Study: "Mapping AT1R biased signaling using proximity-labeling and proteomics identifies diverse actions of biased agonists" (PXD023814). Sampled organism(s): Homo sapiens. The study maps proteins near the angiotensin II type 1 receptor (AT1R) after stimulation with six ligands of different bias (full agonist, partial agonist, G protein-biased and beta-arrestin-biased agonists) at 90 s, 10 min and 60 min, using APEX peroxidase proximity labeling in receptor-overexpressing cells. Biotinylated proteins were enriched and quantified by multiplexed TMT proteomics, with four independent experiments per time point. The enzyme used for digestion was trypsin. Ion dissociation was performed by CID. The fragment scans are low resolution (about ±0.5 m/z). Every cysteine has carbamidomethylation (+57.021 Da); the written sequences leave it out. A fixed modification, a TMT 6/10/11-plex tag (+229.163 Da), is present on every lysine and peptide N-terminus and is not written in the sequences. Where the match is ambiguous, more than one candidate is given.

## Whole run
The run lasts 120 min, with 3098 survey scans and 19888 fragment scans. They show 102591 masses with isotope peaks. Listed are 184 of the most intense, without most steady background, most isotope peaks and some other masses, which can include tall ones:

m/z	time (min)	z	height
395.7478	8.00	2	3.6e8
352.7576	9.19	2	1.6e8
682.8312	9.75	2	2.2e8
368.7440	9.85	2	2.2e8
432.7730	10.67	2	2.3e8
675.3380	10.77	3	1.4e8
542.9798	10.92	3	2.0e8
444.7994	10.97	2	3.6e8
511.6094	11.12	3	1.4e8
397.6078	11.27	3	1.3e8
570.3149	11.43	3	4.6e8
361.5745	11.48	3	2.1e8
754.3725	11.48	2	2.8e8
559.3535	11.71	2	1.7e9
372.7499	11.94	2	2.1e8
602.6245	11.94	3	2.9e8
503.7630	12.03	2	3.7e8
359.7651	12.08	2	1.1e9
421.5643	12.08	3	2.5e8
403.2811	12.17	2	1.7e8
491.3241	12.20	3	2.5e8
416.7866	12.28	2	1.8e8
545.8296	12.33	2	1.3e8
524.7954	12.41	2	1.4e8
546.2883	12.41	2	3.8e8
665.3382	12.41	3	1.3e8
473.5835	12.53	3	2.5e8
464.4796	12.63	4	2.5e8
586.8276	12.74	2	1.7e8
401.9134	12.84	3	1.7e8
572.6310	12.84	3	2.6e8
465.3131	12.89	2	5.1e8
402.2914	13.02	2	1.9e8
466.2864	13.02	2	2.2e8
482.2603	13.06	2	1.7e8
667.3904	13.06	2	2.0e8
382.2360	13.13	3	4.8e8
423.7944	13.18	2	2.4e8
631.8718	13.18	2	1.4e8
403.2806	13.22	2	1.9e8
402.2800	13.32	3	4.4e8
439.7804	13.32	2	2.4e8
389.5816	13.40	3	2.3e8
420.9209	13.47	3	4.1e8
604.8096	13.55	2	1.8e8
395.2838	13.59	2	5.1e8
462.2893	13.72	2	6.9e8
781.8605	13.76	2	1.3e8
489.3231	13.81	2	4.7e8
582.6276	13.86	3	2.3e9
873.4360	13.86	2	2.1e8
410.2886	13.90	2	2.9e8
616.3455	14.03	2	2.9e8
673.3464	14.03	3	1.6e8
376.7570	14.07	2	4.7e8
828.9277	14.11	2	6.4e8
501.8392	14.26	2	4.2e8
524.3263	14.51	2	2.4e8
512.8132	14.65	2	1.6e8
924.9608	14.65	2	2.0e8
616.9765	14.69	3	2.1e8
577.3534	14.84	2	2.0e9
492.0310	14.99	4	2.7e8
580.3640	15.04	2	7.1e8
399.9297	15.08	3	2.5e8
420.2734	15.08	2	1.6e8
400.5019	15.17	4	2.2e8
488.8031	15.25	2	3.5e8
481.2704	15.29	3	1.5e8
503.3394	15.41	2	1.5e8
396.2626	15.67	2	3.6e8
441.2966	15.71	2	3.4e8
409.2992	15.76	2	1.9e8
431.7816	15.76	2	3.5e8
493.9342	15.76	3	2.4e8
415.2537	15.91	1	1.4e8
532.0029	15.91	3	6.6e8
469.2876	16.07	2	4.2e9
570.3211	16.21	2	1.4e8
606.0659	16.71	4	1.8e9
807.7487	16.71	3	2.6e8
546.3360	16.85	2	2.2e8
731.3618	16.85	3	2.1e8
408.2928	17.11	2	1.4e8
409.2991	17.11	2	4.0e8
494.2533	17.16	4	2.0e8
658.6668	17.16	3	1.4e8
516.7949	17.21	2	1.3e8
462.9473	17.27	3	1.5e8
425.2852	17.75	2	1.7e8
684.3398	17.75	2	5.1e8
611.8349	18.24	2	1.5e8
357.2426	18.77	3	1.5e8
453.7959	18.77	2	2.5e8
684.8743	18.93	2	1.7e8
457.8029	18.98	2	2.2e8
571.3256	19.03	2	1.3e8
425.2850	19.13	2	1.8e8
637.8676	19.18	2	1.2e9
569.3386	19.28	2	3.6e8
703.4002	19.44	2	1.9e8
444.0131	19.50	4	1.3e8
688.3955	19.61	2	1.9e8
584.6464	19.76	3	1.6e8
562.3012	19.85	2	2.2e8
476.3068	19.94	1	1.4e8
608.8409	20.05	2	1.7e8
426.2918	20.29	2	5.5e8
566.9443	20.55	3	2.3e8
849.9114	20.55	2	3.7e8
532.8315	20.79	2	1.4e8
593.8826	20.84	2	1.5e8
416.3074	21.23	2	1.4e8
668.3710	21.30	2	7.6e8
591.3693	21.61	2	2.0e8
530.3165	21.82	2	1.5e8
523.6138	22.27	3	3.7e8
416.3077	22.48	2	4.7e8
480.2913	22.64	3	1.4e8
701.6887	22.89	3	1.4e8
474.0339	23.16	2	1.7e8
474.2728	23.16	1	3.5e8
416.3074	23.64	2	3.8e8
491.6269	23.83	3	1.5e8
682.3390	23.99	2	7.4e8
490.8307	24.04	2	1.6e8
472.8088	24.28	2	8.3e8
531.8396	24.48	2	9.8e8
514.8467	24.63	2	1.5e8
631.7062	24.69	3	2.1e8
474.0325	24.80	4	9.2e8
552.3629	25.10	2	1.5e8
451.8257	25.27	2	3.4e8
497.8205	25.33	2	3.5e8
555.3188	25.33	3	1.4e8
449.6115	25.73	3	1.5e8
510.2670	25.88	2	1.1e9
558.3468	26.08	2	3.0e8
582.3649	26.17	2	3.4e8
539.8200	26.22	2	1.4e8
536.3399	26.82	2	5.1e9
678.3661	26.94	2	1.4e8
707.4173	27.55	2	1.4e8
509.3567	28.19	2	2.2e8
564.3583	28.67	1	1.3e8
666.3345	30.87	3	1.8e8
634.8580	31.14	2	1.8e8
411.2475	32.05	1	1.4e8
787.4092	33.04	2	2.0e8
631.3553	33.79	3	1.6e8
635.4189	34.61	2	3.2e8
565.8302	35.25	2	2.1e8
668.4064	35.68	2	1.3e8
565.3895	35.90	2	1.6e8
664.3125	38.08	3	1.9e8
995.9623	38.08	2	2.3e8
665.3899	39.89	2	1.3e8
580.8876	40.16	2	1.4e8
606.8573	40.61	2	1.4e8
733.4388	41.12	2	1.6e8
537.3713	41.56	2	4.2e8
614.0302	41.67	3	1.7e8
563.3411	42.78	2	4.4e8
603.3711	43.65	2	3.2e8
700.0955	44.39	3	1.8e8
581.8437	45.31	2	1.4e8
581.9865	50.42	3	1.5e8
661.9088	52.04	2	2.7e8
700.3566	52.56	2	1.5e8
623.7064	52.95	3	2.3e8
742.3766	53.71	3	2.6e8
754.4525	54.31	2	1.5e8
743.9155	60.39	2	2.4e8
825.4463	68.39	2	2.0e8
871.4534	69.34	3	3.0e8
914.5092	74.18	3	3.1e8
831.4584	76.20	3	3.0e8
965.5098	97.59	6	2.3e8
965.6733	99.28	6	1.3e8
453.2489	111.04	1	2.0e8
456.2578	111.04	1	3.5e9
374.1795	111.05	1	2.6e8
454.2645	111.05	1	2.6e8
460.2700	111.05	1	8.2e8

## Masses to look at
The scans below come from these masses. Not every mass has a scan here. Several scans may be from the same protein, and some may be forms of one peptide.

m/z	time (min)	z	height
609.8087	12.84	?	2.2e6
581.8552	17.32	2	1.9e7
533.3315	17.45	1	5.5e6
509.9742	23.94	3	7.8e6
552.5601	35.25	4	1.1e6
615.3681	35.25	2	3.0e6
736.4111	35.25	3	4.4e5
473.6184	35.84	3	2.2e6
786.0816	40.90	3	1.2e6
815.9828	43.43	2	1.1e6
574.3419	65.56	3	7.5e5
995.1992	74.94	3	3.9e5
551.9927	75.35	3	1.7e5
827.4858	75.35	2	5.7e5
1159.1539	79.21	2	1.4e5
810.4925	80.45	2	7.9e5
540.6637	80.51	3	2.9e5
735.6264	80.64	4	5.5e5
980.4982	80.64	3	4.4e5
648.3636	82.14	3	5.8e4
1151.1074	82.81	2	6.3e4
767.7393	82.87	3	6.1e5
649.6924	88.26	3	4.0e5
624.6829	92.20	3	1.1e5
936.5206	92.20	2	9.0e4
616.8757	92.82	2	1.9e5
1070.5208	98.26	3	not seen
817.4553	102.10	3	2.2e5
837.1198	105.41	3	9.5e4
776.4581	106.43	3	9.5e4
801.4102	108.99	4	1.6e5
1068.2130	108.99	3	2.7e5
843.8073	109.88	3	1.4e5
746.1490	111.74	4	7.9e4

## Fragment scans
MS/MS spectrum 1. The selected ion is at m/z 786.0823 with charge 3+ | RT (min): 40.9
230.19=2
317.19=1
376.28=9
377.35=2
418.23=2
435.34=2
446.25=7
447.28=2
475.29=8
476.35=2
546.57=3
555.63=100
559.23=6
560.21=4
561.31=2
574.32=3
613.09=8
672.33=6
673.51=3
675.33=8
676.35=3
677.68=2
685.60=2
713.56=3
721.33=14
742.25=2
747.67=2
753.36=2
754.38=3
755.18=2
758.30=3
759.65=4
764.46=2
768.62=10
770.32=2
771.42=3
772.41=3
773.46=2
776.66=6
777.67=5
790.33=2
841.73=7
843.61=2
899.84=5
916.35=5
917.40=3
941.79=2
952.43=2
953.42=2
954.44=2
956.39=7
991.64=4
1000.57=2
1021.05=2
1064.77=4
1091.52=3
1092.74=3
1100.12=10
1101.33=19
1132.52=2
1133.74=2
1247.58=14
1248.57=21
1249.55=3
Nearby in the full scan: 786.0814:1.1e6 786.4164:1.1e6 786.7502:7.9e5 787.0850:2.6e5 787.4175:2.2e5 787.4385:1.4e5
Matches:
#1 SEILDESEDYRDTVVK (0.99)
From: Metal transporter CNNM3 (CNNM3, Q8NE01)
Fragment matches: 376.28 = y1, 475.29 = y2, 574.32 = y3, 675.33 = y4, 790.33 = y5, 555.63 = y7(2+), 721.33 = y10(2+), 446.25 = b2, 559.23 = b3, 672.33 = b4, 916.35 = b6, 1132.52 = b8, 1247.58 = b9, 772.41 = y5-H2O, 1091.52 = y7-H2O, 418.23 = a2, 377.35 = y1 13C, 447.28 = b2 13C, 476.35 = y2 13C, 673.51 = b4 13C, 676.35 = y4 13C, 773.46 = y5-H2O 13C, 917.40 = b6 13C

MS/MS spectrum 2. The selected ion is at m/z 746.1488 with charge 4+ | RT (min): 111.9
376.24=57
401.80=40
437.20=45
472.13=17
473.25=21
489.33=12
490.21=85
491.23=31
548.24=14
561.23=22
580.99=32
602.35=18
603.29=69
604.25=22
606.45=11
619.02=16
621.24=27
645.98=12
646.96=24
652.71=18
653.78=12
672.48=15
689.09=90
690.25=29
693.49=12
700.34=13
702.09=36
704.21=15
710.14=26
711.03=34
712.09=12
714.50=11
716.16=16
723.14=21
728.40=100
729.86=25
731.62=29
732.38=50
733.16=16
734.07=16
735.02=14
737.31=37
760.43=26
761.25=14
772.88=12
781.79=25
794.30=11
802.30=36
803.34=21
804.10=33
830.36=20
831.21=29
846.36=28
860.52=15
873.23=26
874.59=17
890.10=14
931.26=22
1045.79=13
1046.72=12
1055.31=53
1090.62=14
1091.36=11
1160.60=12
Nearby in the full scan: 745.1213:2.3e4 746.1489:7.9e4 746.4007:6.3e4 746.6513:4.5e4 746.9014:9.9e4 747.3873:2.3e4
Matches:
#1 LFAQLAGDDMEVSATELMNILNK (0.99)
From: Calpain small subunit 1 (CAPNS1, P04632)
Fragment matches: 376.24 = y1, 603.29 = y3, 830.36 = y5, 732.38 = y11(2+), 846.36 = y13(2+), 1055.31 = y17(2+), 1090.62 = y18(2+), 561.23 = b3, 802.30 = b5, 1160.60 = b9, 711.03 = b11(2+), 760.43 = b12(2+), 804.10 = b13(2+), 890.10 = b15(2+), 702.09 = b11-H2O(2+), 472.13 = b2-H2O or y2-H2O, 490.21 = y2 or b2, 604.25 = y3 13C, 803.34 = b5 13C

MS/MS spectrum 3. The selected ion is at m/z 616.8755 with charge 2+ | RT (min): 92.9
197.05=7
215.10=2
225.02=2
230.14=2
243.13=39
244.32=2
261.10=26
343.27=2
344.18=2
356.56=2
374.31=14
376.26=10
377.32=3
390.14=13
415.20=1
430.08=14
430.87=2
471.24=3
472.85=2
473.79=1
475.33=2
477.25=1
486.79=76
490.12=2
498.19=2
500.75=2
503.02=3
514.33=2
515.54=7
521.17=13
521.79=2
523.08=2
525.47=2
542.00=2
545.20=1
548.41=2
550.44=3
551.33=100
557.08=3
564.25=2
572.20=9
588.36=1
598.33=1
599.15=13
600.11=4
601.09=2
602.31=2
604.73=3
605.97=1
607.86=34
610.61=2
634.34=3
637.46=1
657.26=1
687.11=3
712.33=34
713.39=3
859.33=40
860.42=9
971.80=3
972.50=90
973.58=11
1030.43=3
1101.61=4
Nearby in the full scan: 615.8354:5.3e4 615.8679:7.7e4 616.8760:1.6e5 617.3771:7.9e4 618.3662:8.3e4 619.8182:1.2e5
Matches:
#1 LQQIFIEL (0.85)
#2 LQQLFIEL (0.10)
From: Unconventional myosin-Ib (MYO1B, O43795) (or a close relative)
Fragment matches (best match): 261.10 = y2, 374.31 = y3, 521.17 = y4, 634.34 = y5, 343.27 = b1, 471.24 = b2, 599.15 = b3, 712.33 = b4, 859.33 = b5, 972.50 = b6, 1101.61 = b7, 243.13 = y2-H2O, 607.86 = parent-H2O(2+), 600.11 = b3 13C, 713.39 = b4 13C, 860.42 = b5 13C, 973.58 = b6 13C

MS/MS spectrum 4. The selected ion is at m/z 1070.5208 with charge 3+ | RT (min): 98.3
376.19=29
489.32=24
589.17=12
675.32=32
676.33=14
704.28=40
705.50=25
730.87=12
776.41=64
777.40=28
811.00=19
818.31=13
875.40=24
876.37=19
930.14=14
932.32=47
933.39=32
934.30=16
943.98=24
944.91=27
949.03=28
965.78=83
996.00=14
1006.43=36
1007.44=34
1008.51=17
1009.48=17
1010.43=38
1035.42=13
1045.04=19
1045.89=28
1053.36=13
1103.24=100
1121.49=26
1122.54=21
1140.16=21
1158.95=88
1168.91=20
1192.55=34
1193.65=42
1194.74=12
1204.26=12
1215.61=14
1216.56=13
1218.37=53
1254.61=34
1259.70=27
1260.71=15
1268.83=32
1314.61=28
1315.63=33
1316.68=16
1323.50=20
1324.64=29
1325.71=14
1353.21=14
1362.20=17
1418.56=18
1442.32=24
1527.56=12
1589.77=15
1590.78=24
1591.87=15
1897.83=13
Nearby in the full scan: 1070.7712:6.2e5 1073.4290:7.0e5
Matches:
#1 VFLDNNPWVCDCHMADMVTWLK (0.99)
From: Trophoblast glycoprotein (TPBG, Q13641)
Fragment matches: 376.19 = y1, 489.32 = y2, 675.32 = y3, 776.41 = y4, 1006.43 = y6, 1121.49 = y7, 1192.55 = y8, 1323.50 = y9, 730.87 = y10(2+), 811.00 = y11(2+), 589.17 = b3, 704.28 = b4, 818.31 = b5, 932.32 = b6, 1215.61 = b8, 1314.61 = b9, 1589.77 = b11, 943.98 = b13(2+), 1045.04 = b15(2+), 1158.95 = b17-H2O(2+), 875.40 = y5 or b12(2+), 777.40 = y4 13C, 933.39 = b6 13C, 1122.54 = y7 13C, 1216.56 = b8 13C

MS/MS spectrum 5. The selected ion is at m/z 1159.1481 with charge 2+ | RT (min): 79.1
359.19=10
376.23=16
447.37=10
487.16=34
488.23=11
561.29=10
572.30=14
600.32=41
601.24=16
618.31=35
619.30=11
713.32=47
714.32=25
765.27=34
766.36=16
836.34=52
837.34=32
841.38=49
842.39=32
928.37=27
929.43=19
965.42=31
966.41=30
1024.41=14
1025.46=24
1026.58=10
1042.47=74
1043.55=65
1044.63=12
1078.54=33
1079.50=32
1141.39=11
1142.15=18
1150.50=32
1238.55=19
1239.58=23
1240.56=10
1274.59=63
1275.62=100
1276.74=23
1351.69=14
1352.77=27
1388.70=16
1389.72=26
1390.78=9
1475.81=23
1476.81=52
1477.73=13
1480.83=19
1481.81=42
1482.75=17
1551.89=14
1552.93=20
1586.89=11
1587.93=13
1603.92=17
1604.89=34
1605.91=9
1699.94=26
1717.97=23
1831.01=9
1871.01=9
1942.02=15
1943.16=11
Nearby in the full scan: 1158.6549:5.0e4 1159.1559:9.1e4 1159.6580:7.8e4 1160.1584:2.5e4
Matches:
#1 EQLLQSN[Deamidated]PVLEAFGNAK (0.80)
#2 EQLLQ[Deamidated]SNPVLEAFGNAK (0.15)
From: Unconventional myosin-Ib (MYO1B, O43795) (or a close relative)
Fragment matches (best match): 376.23 = y1, 447.37 = y2, 561.29 = y3, 618.31 = y4, 765.27 = y5, 836.34 = y6, 965.42 = y7, 1078.54 = y8, 1274.59 = y10, 1389.72 = y11, 1476.81 = y12, 1604.89 = y13, 1717.97 = y14, 1831.01 = y15, 359.19 = b1, 487.16 = b2, 600.32 = b3, 713.32 = b4, 841.38 = b5, 928.37 = b6, 1239.58 = b9, 1352.77 = b10, 1481.81 = b11, 1552.93 = b12, 1699.94 = b13, 1871.01 = b15, 1942.02 = b16, 1025.46 = b7-H2O, 572.30 = a3, 1150.50 = parent-H2O(2+), 488.23 = b2 13C, 601.24 = b3 13C, 619.30 = y4 13C, 714.32 = b4 13C, 766.36 = y5 13C, 837.34 = y6 13C, 842.39 = b5 13C, 929.43 = b6 13C, 1240.56 = b9 13C, 1390.78 = y11 13C, 1477.73 = y12 13C, 1482.75 = b11 13C, 1605.91 = y13 13C, 1943.16 = b16 13C

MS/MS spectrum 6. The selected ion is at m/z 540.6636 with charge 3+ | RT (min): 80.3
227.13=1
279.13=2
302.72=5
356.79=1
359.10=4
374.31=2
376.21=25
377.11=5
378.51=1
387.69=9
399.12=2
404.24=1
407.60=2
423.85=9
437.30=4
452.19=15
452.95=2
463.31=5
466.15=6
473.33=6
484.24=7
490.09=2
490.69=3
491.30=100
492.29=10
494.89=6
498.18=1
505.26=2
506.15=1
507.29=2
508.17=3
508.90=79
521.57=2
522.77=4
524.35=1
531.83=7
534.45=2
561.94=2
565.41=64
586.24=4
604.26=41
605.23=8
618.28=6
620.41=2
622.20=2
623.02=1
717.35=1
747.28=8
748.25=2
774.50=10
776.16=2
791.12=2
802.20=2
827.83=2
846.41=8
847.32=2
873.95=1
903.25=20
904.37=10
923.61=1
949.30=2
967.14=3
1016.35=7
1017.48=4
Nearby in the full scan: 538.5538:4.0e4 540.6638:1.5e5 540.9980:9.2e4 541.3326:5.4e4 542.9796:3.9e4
Matches:
#1 FEQIVGILDK (0.99)
From: Ephrin type-A receptor 7 (EPHA7, Q15375)
Fragment matches: 376.21 = y1, 491.30 = y2, 604.26 = y3, 302.72 = y3(2+), 774.50 = y5, 387.69 = y5(2+), 437.30 = y6(2+), 747.28 = b4, 846.41 = b5, 423.85 = b5(2+), 452.19 = b6(2+), 1016.35 = b7, 508.90 = b7(2+), 565.41 = b8(2+), 586.24 = y3-H2O, 492.29 = y2 13C, 605.23 = y3 13C, 748.25 = b4 13C, 847.32 = b5 13C, 1017.48 = b7 13C

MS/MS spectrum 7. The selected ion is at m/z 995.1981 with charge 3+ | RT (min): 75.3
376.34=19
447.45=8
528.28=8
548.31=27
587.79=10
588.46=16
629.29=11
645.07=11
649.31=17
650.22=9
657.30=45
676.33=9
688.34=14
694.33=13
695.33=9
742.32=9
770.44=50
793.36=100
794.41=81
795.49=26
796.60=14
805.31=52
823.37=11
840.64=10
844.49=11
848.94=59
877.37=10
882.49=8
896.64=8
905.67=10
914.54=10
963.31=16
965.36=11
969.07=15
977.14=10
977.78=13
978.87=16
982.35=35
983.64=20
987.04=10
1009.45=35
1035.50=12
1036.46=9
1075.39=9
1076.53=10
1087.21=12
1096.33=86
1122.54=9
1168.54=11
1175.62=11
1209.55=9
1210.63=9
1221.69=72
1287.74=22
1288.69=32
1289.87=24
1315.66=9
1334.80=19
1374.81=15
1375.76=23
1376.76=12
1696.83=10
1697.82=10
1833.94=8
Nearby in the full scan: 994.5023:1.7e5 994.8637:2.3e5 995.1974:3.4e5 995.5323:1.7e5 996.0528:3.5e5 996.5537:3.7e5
Matches:
#1 FFVAVPGQVISPQ[Deamidated]SSSSGTDLTGDK (0.50)
#2 FFVAVPGQ[Deamidated]VISPQSSSSGTDLTGDK (0.35)
From: C-Jun-amino-terminal kinase-interacting protein 4 (SPAG9, O60271)
Fragment matches (best match): 376.34 = y1, 548.31 = y3, 649.31 = y4, 877.37 = y6, 1035.50 = y8, 1122.54 = y9, 1209.55 = y10, 805.31 = y14(2+), 1696.83 = y15, 848.94 = y15(2+), 905.67 = y16(2+), 1096.33 = y20(2+), 694.33 = b4, 793.36 = b5, 1287.74 = b10, 1374.81 = b11, 844.49 = b14(2+), 1168.54 = b21(2+), 896.64 = y16-H2O(2+), 1087.21 = y20-H2O(2+), 1221.69 = y23-H2O(2+), 676.33 = b4-H2O, 650.22 = y4 13C, 1036.46 = y8 13C, 1210.63 = y10 13C, 1697.82 = y15 13C

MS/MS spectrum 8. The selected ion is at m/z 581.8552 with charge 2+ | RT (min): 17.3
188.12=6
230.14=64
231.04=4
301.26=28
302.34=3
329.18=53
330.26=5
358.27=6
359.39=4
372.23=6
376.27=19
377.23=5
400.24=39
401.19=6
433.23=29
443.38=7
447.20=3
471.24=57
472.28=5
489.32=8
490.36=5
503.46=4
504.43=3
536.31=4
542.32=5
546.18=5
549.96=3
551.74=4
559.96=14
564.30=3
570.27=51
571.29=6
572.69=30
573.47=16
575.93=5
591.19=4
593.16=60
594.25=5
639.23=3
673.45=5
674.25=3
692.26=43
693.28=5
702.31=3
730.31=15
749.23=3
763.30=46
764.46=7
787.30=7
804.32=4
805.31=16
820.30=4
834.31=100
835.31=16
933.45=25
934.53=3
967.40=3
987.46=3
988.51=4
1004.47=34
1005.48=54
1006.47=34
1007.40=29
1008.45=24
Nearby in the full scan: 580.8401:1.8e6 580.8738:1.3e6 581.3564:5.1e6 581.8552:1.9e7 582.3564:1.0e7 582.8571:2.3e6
Matches:
#1 VAAVCGK (0.99)
From: Unconventional myosin-Ib (MYO1B, O43795) (or a close relative)
Fragment matches: 376.27 = y1, 433.23 = y2, 593.16 = y3, 692.26 = y4, 763.30 = y5, 834.31 = y6, 329.18 = b1, 400.24 = b2, 471.24 = b3, 570.27 = b4, 730.31 = b5, 787.30 = b6, 358.27 = y1-H2O, 301.26 = a1, 372.23 = a2, 542.32 = a4, 702.31 = a5, 572.69 = parent-H2O(2+), 377.23 = y1 13C, 401.19 = b2 13C, 472.28 = b3 13C, 571.29 = b4 13C, 594.25 = y3 13C, 693.28 = y4 13C, 764.46 = y5 13C, 835.31 = y6 13C

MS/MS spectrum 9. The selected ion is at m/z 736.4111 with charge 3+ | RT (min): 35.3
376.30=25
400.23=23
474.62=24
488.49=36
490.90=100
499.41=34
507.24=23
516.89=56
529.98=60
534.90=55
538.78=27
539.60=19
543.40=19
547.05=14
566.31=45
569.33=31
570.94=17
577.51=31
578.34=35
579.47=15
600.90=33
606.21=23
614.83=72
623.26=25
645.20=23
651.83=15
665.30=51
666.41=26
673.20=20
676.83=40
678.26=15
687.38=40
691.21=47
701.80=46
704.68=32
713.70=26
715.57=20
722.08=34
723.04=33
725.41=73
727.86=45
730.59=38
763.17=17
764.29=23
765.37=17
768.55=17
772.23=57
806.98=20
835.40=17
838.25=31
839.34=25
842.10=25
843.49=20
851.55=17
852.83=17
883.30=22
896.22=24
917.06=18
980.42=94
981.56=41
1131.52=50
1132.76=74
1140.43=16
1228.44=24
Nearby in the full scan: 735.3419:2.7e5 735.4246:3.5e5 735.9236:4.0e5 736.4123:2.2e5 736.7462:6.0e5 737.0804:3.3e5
Matches:
#1 CVVHIHTPAGAAVSAMK (0.99)
From: Alpha-adducin (ADD1, P35611)
Fragment matches: 376.30 = y1, 507.24 = y2, 578.34 = y3, 665.30 = y4, 764.29 = y5, 835.40 = y6, 1131.52 = y10, 566.31 = y10(2+), 725.41 = b4, 838.25 = b5, 488.49 = b6(2+), 538.78 = b7(2+), 623.26 = b9(2+), 651.83 = b10(2+), 772.23 = b13(2+), 763.17 = b13-H2O(2+), 842.10 = b15-H2O(2+), 730.59 = parent-H2O(3+), 579.47 = y3 13C, 666.41 = y4 13C

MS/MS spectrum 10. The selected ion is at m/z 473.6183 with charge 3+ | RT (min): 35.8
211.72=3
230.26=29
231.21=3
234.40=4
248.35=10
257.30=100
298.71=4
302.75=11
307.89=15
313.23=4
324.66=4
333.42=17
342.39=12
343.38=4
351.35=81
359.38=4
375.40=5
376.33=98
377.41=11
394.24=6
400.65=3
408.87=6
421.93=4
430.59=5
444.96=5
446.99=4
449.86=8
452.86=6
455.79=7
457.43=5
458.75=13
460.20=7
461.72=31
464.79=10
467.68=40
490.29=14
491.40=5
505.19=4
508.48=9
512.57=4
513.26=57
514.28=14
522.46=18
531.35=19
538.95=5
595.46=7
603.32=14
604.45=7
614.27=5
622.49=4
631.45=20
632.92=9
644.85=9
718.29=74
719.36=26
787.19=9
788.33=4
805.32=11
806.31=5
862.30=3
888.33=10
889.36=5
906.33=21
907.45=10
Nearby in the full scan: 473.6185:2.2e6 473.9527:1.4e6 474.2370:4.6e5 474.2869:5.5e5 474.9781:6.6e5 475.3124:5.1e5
Matches:
#1 LFLDSTHK (0.99)
From: Unconventional myosin-Ib (MYO1B, O43795)
Fragment matches: 376.33 = y1, 513.26 = y2, 257.30 = y2(2+), 614.27 = y3, 307.89 = y3(2+), 351.35 = y4(2+), 408.87 = y5(2+), 538.95 = y7(2+), 490.29 = b2, 603.32 = b3, 718.29 = b4, 805.32 = b5, 906.33 = b6, 522.46 = b7(2+), 888.33 = b6-H2O, 467.68 = parent-H2O(3+), 377.41 = y1 13C, 491.40 = b2 13C, 514.28 = y2 13C, 604.45 = b3 13C, 719.36 = b4 13C, 806.31 = b5 13C, 889.36 = b6-H2O 13C, 907.45 = b6 13C

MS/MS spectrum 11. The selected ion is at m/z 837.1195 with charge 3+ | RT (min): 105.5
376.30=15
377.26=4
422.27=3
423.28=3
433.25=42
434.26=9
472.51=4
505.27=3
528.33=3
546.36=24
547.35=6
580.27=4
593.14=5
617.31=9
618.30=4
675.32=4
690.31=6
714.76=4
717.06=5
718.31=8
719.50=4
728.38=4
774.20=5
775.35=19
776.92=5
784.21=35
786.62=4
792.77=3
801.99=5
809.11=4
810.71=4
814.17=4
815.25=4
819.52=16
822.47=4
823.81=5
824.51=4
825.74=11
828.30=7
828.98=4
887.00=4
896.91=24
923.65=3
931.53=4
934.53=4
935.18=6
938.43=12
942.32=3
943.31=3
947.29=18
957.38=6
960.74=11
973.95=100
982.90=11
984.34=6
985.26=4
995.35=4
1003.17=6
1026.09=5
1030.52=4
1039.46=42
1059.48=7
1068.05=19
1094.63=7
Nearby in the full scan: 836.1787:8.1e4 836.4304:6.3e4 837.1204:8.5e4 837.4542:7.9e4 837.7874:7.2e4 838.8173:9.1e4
Matches:
#1 VSAGNDMACLTTDLLTALGK (0.90)
From: Terminal uridylyltransferase 4 (TUT4, Q5TAX3)
Fragment matches: 376.30 = y1, 433.25 = y2, 546.36 = y3, 617.31 = y4, 718.31 = y5, 896.91 = b15(2+), 982.90 = b17(2+), 1039.46 = b18(2+), 957.38 = b8-H2O, 938.43 = b16-H2O(2+) or b16-NH3(2+), 947.29 = b16(2+) or a8, 377.26 = y1 13C, 434.26 = y2 13C, 547.35 = y3 13C, 618.30 = y4 13C, 719.50 = y5 13C

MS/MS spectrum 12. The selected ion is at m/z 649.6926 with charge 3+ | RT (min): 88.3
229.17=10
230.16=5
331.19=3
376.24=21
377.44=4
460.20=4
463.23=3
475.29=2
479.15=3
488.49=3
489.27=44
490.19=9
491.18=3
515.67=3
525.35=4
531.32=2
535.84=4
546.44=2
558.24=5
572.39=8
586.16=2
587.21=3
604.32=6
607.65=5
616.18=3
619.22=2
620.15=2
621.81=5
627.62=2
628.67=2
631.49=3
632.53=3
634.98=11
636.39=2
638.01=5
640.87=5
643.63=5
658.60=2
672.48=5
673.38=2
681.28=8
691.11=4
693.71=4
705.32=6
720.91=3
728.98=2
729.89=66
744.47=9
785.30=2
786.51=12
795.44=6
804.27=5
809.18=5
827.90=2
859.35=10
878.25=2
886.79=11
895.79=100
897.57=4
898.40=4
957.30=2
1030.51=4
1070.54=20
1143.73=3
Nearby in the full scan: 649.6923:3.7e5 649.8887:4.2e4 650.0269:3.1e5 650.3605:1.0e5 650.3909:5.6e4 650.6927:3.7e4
Matches: no peptide assigned

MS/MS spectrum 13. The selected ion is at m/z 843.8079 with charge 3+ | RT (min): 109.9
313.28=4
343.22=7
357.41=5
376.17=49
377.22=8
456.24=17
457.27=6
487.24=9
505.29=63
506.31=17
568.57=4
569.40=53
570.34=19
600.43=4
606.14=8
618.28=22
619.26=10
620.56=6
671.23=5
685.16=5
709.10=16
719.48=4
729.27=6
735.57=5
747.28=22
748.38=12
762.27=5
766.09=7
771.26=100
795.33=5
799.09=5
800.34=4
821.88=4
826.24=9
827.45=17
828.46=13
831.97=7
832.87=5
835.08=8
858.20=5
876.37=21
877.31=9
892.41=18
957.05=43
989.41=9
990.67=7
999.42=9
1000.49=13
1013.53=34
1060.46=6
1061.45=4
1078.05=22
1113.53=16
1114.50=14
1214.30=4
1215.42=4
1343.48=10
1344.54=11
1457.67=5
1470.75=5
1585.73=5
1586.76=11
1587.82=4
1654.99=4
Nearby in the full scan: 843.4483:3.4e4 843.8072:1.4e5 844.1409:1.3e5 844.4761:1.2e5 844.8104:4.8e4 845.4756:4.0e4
Matches:
#1 ILLPEGFNPMQALEELEK (0.99)
From: WD repeat-containing protein 81 (WDR81, Q562E7)
Fragment matches: 376.17 = y1, 505.29 = y2, 618.28 = y3, 747.28 = y4, 876.37 = y5, 989.41 = y6, 1060.46 = y7, 709.10 = y10(2+), 766.09 = y11(2+), 343.22 = b1, 456.24 = b2, 569.40 = b3, 795.33 = b5, 999.42 = b7, 1113.53 = b8, 606.14 = b9(2+), 671.23 = b10(2+), 735.57 = b11(2+), 771.26 = b12(2+), 827.45 = b13(2+), 892.41 = b14(2+), 1013.53 = b16(2+), 1078.05 = b17(2+), 487.24 = y2-H2O, 729.27 = y4-H2O, 377.22 = y1 13C, 457.27 = b2 13C, 506.31 = y2 13C, 570.34 = b3 13C, 619.26 = y3 13C, 748.38 = y4 13C, 877.31 = y5 13C, 1061.45 = y7 13C, 1114.50 = b8 13C

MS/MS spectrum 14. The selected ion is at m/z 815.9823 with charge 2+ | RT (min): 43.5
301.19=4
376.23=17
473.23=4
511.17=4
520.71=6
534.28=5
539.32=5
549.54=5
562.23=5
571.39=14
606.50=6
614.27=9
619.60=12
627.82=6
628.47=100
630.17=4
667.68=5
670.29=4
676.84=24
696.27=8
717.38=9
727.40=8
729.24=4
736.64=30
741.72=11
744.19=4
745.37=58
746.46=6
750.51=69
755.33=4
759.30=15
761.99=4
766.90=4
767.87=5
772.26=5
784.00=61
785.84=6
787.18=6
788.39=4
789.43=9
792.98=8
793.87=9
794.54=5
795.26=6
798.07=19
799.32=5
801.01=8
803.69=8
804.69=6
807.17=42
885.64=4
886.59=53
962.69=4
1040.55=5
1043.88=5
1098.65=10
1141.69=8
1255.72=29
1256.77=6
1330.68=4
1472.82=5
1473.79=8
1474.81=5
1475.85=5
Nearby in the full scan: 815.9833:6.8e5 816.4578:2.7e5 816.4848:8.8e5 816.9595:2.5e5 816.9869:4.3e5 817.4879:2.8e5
Matches:
#1 ASKPPTTNPFL (0.99)
From: Arf-GAP domain and FG repeat-containing protein 2 (AGFG2, O95081)
Fragment matches: 376.23 = y3, 789.43 = y7, 886.59 = y8, 1330.68 = y10, 301.19 = b1, 745.37 = b3, 1040.55 = b6, 1141.69 = b7, 571.39 = b7(2+), 1255.72 = b8, 628.47 = b8(2+), 676.84 = b9(2+), 750.51 = b10(2+), 473.23 = y4-NH3, 727.40 = b3-H2O, 619.60 = b8-H2O(2+), 717.38 = a3, 807.17 = parent-H2O(2+), 746.46 = b3 13C, 1256.77 = b8 13C

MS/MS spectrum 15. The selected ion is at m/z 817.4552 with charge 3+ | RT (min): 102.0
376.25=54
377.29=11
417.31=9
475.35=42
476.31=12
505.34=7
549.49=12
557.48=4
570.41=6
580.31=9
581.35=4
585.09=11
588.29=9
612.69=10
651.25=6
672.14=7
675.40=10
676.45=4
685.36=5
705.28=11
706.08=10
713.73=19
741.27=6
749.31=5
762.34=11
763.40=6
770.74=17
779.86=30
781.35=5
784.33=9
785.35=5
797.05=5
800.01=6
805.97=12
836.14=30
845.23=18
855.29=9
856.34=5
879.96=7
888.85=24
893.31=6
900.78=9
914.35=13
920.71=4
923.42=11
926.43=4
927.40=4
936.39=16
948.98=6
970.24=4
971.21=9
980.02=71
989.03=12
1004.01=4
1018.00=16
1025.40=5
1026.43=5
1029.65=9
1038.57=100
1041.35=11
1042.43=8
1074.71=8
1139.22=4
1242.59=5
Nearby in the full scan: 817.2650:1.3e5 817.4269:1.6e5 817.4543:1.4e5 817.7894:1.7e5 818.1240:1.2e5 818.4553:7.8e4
Matches:
#1 NDLLVAADSITNTMSSLVK (0.99)
From: Dystrobrevin alpha (DTNA, Q9Y4J8) (or a close relative)
Fragment matches: 376.25 = y1, 475.35 = y2, 588.29 = y3, 675.40 = y4, 762.34 = y5, 893.31 = y6, 705.28 = y11(2+), 685.36 = b4, 784.33 = b5, 855.29 = b6, 926.43 = b7, 1041.35 = b8, 779.86 = b13(2+), 845.23 = b14(2+), 888.85 = b15(2+), 570.41 = y3-H2O, 836.14 = b14-H2O(2+), 377.29 = y1 13C, 476.31 = y2 13C, 676.45 = y4 13C, 763.40 = y5 13C, 785.35 = b5 13C, 856.34 = b6 13C, 1042.43 = b8 13C

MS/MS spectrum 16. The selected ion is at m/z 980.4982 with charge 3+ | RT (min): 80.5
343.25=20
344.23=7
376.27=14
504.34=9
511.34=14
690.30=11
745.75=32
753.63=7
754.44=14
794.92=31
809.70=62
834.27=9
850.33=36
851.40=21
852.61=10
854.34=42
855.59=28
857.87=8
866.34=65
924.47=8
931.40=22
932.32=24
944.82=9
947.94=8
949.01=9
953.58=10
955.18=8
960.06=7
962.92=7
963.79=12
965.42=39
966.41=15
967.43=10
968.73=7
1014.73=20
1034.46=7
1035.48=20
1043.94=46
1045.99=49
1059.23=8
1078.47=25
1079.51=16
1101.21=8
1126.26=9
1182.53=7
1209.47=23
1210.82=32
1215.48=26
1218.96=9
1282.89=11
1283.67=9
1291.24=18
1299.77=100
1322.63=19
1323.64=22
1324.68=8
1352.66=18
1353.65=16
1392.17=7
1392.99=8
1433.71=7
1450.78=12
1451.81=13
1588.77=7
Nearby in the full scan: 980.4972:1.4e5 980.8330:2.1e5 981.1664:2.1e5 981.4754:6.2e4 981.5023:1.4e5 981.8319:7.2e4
Matches:
#1 LPAPMDCPAGLHQLMLDCWQK (0.99)
From: Ephrin type-A receptor 7 (EPHA7, Q15375)
Fragment matches: 376.27 = y1, 504.34 = y2, 690.30 = y3, 850.33 = y4, 965.42 = y5, 1078.47 = y6, 1209.47 = y7, 1322.63 = y8, 1450.78 = y9, 963.79 = y14(2+), 1043.94 = y15(2+), 1101.21 = y16(2+), 1215.48 = y18(2+), 834.27 = y19(3+), 343.25 = b1, 511.34 = b3, 854.34 = b6, 1182.53 = b9, 1352.66 = b11, 745.75 = b12(2+), 809.70 = b13(2+), 931.40 = b15(2+), 1045.99 = b17(2+), 1218.96 = b19(2+), 1282.89 = b20(2+), 1433.71 = y9-NH3, 1034.46 = y15-H2O(2+), 866.34 = b14(2+) or y20(3+), 851.40 = y4 13C, 966.41 = y5 13C, 1079.51 = y6 13C, 1353.65 = b11 13C, 1451.81 = y9 13C

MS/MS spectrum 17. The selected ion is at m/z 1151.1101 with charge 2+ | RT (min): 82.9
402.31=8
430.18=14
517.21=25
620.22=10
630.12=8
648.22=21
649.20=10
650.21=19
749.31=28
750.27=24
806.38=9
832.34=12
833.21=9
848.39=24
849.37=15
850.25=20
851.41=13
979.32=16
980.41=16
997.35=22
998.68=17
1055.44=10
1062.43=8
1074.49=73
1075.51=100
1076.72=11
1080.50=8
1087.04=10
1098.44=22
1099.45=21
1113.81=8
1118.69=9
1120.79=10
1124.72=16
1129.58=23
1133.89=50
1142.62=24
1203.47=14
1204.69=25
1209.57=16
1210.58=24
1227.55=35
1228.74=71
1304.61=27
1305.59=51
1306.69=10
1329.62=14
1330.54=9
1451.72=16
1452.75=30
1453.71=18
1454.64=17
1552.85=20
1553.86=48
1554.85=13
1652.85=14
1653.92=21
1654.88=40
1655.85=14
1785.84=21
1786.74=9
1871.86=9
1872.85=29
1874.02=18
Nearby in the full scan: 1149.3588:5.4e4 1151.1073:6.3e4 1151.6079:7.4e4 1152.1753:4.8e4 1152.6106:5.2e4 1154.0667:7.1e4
Matches:
#1 SISMTTFTEPEVVFLQSR (0.90)
From: Arf-GAP domain and FG repeat-containing protein 2 (AGFG2, O95081)
Fragment matches: 650.21 = y5, 848.39 = y7, 1074.49 = y9, 1203.47 = y10, 1304.61 = y11, 1451.72 = y12, 1871.86 = y16, 430.18 = b2, 517.21 = b3, 648.22 = b4, 850.25 = b6, 997.35 = b7, 1098.44 = b8, 1227.55 = b9, 832.34 = b6-H2O, 979.32 = b7-H2O, 980.41 = b7-NH3, 1080.50 = b8-H2O, 1209.57 = b9-H2O, 402.31 = a2, 620.22 = a4, 749.31 = b5 or y6, 649.20 = b4 13C, 849.37 = y7 13C, 851.41 = b6 13C

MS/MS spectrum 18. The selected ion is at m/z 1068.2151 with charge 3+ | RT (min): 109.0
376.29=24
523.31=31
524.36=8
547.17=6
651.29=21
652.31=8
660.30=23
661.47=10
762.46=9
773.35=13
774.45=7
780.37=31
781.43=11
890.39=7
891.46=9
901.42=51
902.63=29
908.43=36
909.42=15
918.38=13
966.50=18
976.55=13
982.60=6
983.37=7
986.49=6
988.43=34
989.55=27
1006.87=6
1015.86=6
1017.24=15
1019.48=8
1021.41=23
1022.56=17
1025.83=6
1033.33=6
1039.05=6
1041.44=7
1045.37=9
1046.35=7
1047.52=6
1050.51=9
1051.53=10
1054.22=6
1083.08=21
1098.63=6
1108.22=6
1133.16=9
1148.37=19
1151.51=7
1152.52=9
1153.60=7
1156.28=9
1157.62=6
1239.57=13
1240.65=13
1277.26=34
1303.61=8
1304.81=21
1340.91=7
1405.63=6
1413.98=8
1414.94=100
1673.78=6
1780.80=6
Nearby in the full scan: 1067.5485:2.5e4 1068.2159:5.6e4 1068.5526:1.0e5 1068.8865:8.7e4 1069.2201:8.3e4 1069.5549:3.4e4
Matches:
#1 VSMILQSPAFCEELESMIQEQFK (0.99)
From: Alpha-adducin (ADD1, P35611)
Fragment matches: 376.29 = y1, 523.31 = y2, 651.29 = y3, 780.37 = y4, 908.43 = y5, 1021.41 = y6, 1152.52 = y7, 1239.57 = y8, 1108.22 = y16(2+), 1151.51 = y17(2+), 547.17 = b3, 660.30 = b4, 773.35 = b5, 901.42 = b6, 988.43 = b7, 1303.61 = b10, 918.38 = b14(2+), 982.60 = b15(2+), 1025.83 = b16(2+), 1148.37 = b18(2+), 1413.98 = b22(2+), 890.39 = y5-H2O, 891.46 = y5-NH3, 1050.51 = y15-H2O(2+), 524.36 = y2 13C, 652.31 = y3 13C, 661.47 = b4 13C, 774.45 = b5 13C, 781.43 = y4 13C, 909.42 = y5 13C, 989.55 = b7 13C, 1022.56 = y6 13C, 1153.60 = y7 13C

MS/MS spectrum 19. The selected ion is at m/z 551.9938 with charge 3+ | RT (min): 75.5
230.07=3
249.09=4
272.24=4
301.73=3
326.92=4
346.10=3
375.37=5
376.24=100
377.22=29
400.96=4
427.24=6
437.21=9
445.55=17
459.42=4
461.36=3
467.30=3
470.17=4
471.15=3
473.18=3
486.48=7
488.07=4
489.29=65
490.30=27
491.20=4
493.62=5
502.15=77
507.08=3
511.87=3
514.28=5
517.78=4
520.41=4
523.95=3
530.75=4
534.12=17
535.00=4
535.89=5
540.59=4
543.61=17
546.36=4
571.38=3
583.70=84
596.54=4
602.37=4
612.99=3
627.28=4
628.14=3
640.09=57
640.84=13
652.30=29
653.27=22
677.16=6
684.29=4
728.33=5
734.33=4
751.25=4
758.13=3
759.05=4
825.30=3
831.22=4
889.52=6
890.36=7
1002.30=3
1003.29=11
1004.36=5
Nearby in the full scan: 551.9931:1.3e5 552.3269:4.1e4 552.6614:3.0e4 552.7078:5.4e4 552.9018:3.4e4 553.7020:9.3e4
Matches:
#1 SNIVDMLYLK (0.95)
From: Metal transporter CNNM3 (CNNM3, Q8NE01)
Fragment matches: 376.24 = y1, 489.29 = y2, 652.30 = y3, 889.52 = b6, 445.55 = b6(2+), 502.15 = b7(2+), 583.70 = b8(2+), 640.09 = b9(2+), 377.22 = y1 13C, 490.30 = y2 13C

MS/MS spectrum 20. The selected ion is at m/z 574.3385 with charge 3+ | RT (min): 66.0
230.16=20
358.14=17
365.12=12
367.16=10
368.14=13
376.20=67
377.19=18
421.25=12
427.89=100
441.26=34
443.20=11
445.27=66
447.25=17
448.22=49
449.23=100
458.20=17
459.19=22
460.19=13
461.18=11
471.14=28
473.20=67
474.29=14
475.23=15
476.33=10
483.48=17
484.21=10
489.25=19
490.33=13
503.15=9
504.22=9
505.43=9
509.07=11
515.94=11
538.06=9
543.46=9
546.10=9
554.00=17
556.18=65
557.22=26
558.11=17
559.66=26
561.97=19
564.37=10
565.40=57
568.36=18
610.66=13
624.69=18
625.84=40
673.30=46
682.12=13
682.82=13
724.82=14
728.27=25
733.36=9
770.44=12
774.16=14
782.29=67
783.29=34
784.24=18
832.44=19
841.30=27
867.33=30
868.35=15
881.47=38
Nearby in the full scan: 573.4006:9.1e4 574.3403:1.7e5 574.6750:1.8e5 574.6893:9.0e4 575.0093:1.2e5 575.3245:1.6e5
Matches: unknown

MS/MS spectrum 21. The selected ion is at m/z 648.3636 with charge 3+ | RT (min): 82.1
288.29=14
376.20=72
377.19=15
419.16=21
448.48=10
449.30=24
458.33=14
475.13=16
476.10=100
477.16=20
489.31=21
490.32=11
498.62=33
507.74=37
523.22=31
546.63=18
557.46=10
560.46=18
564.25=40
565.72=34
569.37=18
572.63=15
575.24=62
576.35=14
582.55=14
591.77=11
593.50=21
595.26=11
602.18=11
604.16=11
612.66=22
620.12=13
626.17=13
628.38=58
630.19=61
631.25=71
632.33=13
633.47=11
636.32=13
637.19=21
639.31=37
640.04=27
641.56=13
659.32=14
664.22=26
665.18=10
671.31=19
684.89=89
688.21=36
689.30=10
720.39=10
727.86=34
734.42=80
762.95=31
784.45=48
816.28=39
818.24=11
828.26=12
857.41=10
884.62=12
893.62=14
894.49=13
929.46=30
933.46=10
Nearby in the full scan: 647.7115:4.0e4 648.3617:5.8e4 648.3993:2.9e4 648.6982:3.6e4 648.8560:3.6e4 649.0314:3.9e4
Matches:
#1 HDGQFTVIQLVGMLR (0.99)
From: Ephrin type-A receptor 7 (EPHA7, Q15375)
Fragment matches: 419.16 = y3, 476.10 = y4, 575.24 = y5, 688.21 = y6, 816.28 = y7, 929.46 = y8, 565.72 = y10(2+), 639.31 = y11(2+), 458.33 = b6(2+), 507.74 = b7(2+), 564.25 = b8(2+), 628.38 = b9(2+), 684.89 = b10(2+), 734.42 = b11(2+), 762.95 = b12(2+), 828.26 = b13(2+), 671.31 = y6-NH3, 477.16 = y4 13C, 576.35 = y5 13C, 689.30 = y6 13C

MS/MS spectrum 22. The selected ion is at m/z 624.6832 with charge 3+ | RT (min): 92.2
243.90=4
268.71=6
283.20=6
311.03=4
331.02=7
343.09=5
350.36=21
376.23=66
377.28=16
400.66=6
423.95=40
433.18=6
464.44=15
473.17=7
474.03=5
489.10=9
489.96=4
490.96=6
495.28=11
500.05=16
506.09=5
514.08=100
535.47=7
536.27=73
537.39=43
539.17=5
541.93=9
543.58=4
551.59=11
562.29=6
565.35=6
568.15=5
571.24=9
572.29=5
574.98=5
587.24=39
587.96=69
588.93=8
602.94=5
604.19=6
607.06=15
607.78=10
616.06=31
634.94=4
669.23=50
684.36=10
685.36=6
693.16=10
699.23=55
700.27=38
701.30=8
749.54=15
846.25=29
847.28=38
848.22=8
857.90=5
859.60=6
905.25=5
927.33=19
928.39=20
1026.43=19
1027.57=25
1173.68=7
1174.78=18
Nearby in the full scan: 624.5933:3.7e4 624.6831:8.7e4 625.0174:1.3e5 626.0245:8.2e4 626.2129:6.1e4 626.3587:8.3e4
Matches:
#1 LDLLDQVFYCK (0.99)
From: FYVE, RhoGEF and PH domain-containing protein 4 (FGD4, Q96M96)
Fragment matches: 376.23 = y1, 536.27 = y2, 268.71 = y2(2+), 699.23 = y3, 350.36 = y3(2+), 846.25 = y4, 423.95 = y4(2+), 473.17 = y5(2+), 343.09 = b1, 571.24 = b3, 684.36 = b4, 927.33 = b6, 464.44 = b6(2+), 1026.43 = b7, 514.08 = b7(2+), 1173.68 = b8, 587.24 = b8(2+), 669.23 = b9(2+), 928.39 = y5-NH3, 377.28 = y1 13C, 572.29 = b3 13C

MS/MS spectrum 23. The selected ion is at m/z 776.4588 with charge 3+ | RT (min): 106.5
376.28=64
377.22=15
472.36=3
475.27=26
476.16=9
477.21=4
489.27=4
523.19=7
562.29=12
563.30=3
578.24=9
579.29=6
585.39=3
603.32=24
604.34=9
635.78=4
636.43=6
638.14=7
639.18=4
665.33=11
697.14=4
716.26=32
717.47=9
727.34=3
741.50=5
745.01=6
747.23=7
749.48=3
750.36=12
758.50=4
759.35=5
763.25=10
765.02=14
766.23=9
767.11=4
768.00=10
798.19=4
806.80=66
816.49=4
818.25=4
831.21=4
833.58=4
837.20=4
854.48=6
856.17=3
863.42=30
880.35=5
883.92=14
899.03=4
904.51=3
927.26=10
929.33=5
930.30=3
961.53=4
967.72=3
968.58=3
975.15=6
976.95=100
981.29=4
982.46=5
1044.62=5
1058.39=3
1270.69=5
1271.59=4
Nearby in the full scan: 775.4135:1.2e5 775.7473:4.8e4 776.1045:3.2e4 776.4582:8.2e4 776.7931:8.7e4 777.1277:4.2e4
Matches:
#1 EISGEAIDLINNLLQVK (0.99)
From: Serine/threonine-protein kinase D3 (PRKD3, O94806)
Fragment matches: 376.28 = y1, 475.27 = y2, 603.32 = y3, 716.26 = y4, 816.49 = b6, 929.33 = b7, 1044.62 = b8, 1270.69 = b10, 635.78 = b10(2+), 750.36 = b12(2+), 806.80 = b13(2+), 863.42 = b14(2+), 927.26 = b15(2+), 976.95 = b16(2+), 727.34 = b5-H2O, 377.22 = y1 13C, 476.16 = y2 13C, 604.34 = y3 13C, 930.30 = b7 13C, 1271.59 = b10 13C

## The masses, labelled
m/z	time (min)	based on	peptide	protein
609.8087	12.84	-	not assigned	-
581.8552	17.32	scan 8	VAAVCGK	MYO1B (or a close relative)
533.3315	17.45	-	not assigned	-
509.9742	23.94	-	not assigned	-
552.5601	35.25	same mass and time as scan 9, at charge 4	CVVHIHTPAGAAVSAMK	ADD1
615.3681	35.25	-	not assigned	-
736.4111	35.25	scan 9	CVVHIHTPAGAAVSAMK	ADD1
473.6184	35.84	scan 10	LFLDSTHK	MYO1B
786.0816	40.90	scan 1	SEILDESEDYRDTVVK	CNNM3
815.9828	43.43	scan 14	ASKPPTTNPFL	AGFG2
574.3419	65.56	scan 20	not assigned	-
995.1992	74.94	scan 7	FFVAVPGQVISPQ[Deamidated]SSSSGTDLTGDK (site uncertain)	SPAG9
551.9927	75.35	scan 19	SNIVDMLYLK	CNNM3
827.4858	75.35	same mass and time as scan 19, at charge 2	SNIVDMLYLK	CNNM3
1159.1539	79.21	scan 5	EQLLQSN[Deamidated]PVLEAFGNAK (site uncertain)	MYO1B (or a close relative)
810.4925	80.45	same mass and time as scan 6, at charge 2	FEQIVGILDK	EPHA7
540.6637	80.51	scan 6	FEQIVGILDK	EPHA7
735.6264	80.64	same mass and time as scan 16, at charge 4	LPAPMDCPAGLHQLMLDCWQK	EPHA7
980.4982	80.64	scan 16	LPAPMDCPAGLHQLMLDCWQK	EPHA7
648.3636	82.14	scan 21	HDGQFTVIQLVGMLR	EPHA7
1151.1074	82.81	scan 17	SISMTTFTEPEVVFLQSR	AGFG2
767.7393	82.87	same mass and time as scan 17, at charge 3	SISMTTFTEPEVVFLQSR	AGFG2
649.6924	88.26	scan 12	not assigned	-
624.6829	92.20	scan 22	LDLLDQVFYCK	FGD4
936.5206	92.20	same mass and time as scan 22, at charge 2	LDLLDQVFYCK	FGD4
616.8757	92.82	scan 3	LQQIFIEL	MYO1B (or a close relative)
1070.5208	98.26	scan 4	VFLDNNPWVCDCHMADMVTWLK	TPBG
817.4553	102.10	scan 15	NDLLVAADSITNTMSSLVK	DTNA (or a close relative)
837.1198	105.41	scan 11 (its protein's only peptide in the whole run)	VSAGNDMACLTTDLLTALGK	TUT4 (rests on one peptide)
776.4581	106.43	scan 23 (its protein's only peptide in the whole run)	EISGEAIDLINNLLQVK	PRKD3 (rests on one peptide)
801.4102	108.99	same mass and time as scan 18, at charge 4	VSMILQSPAFCEELESMIQEQFK	ADD1
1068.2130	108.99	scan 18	VSMILQSPAFCEELESMIQEQFK	ADD1
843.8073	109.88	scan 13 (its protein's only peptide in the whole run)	ILLPEGFNPMQALEELEK	WDR81 (rests on one peptide)
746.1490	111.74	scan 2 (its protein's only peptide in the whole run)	LFAQLAGDDMEVSATELMNILNK	CAPNS1 (rests on one peptide)

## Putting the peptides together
- Scans 1 and 19: 2 peptides of Metal transporter CNNM3 (CNNM3, Q8NE01). These scans cover residues 357-366 and 447-462 of its 707 residues.
- Scans 3, 5, 8 and 10: 4 peptides of Unconventional myosin-Ib (MYO1B, O43795). These scans cover residues 125-131, 140-156, 411-418 and 905-912 of its 1136 residues. 3 of the peptides could also come from a close relative.
- Scans 6, 16 and 21: 3 peptides of Ephrin type-A receptor 7 (EPHA7, Q15375). These scans cover residues 726-740, 855-875 and 883-892 of its 998 residues.
- Scans 9 and 18: 2 peptides of Alpha-adducin (ADD1, P35611). These scans cover residues 58-80 and 236-252 of its 737 residues.
- Scans 14 and 17: 2 peptides of Arf-GAP domain and FG repeat-containing protein 2 (AGFG2, O95081). These scans cover residues 85-102 and 471-481 of its 481 residues.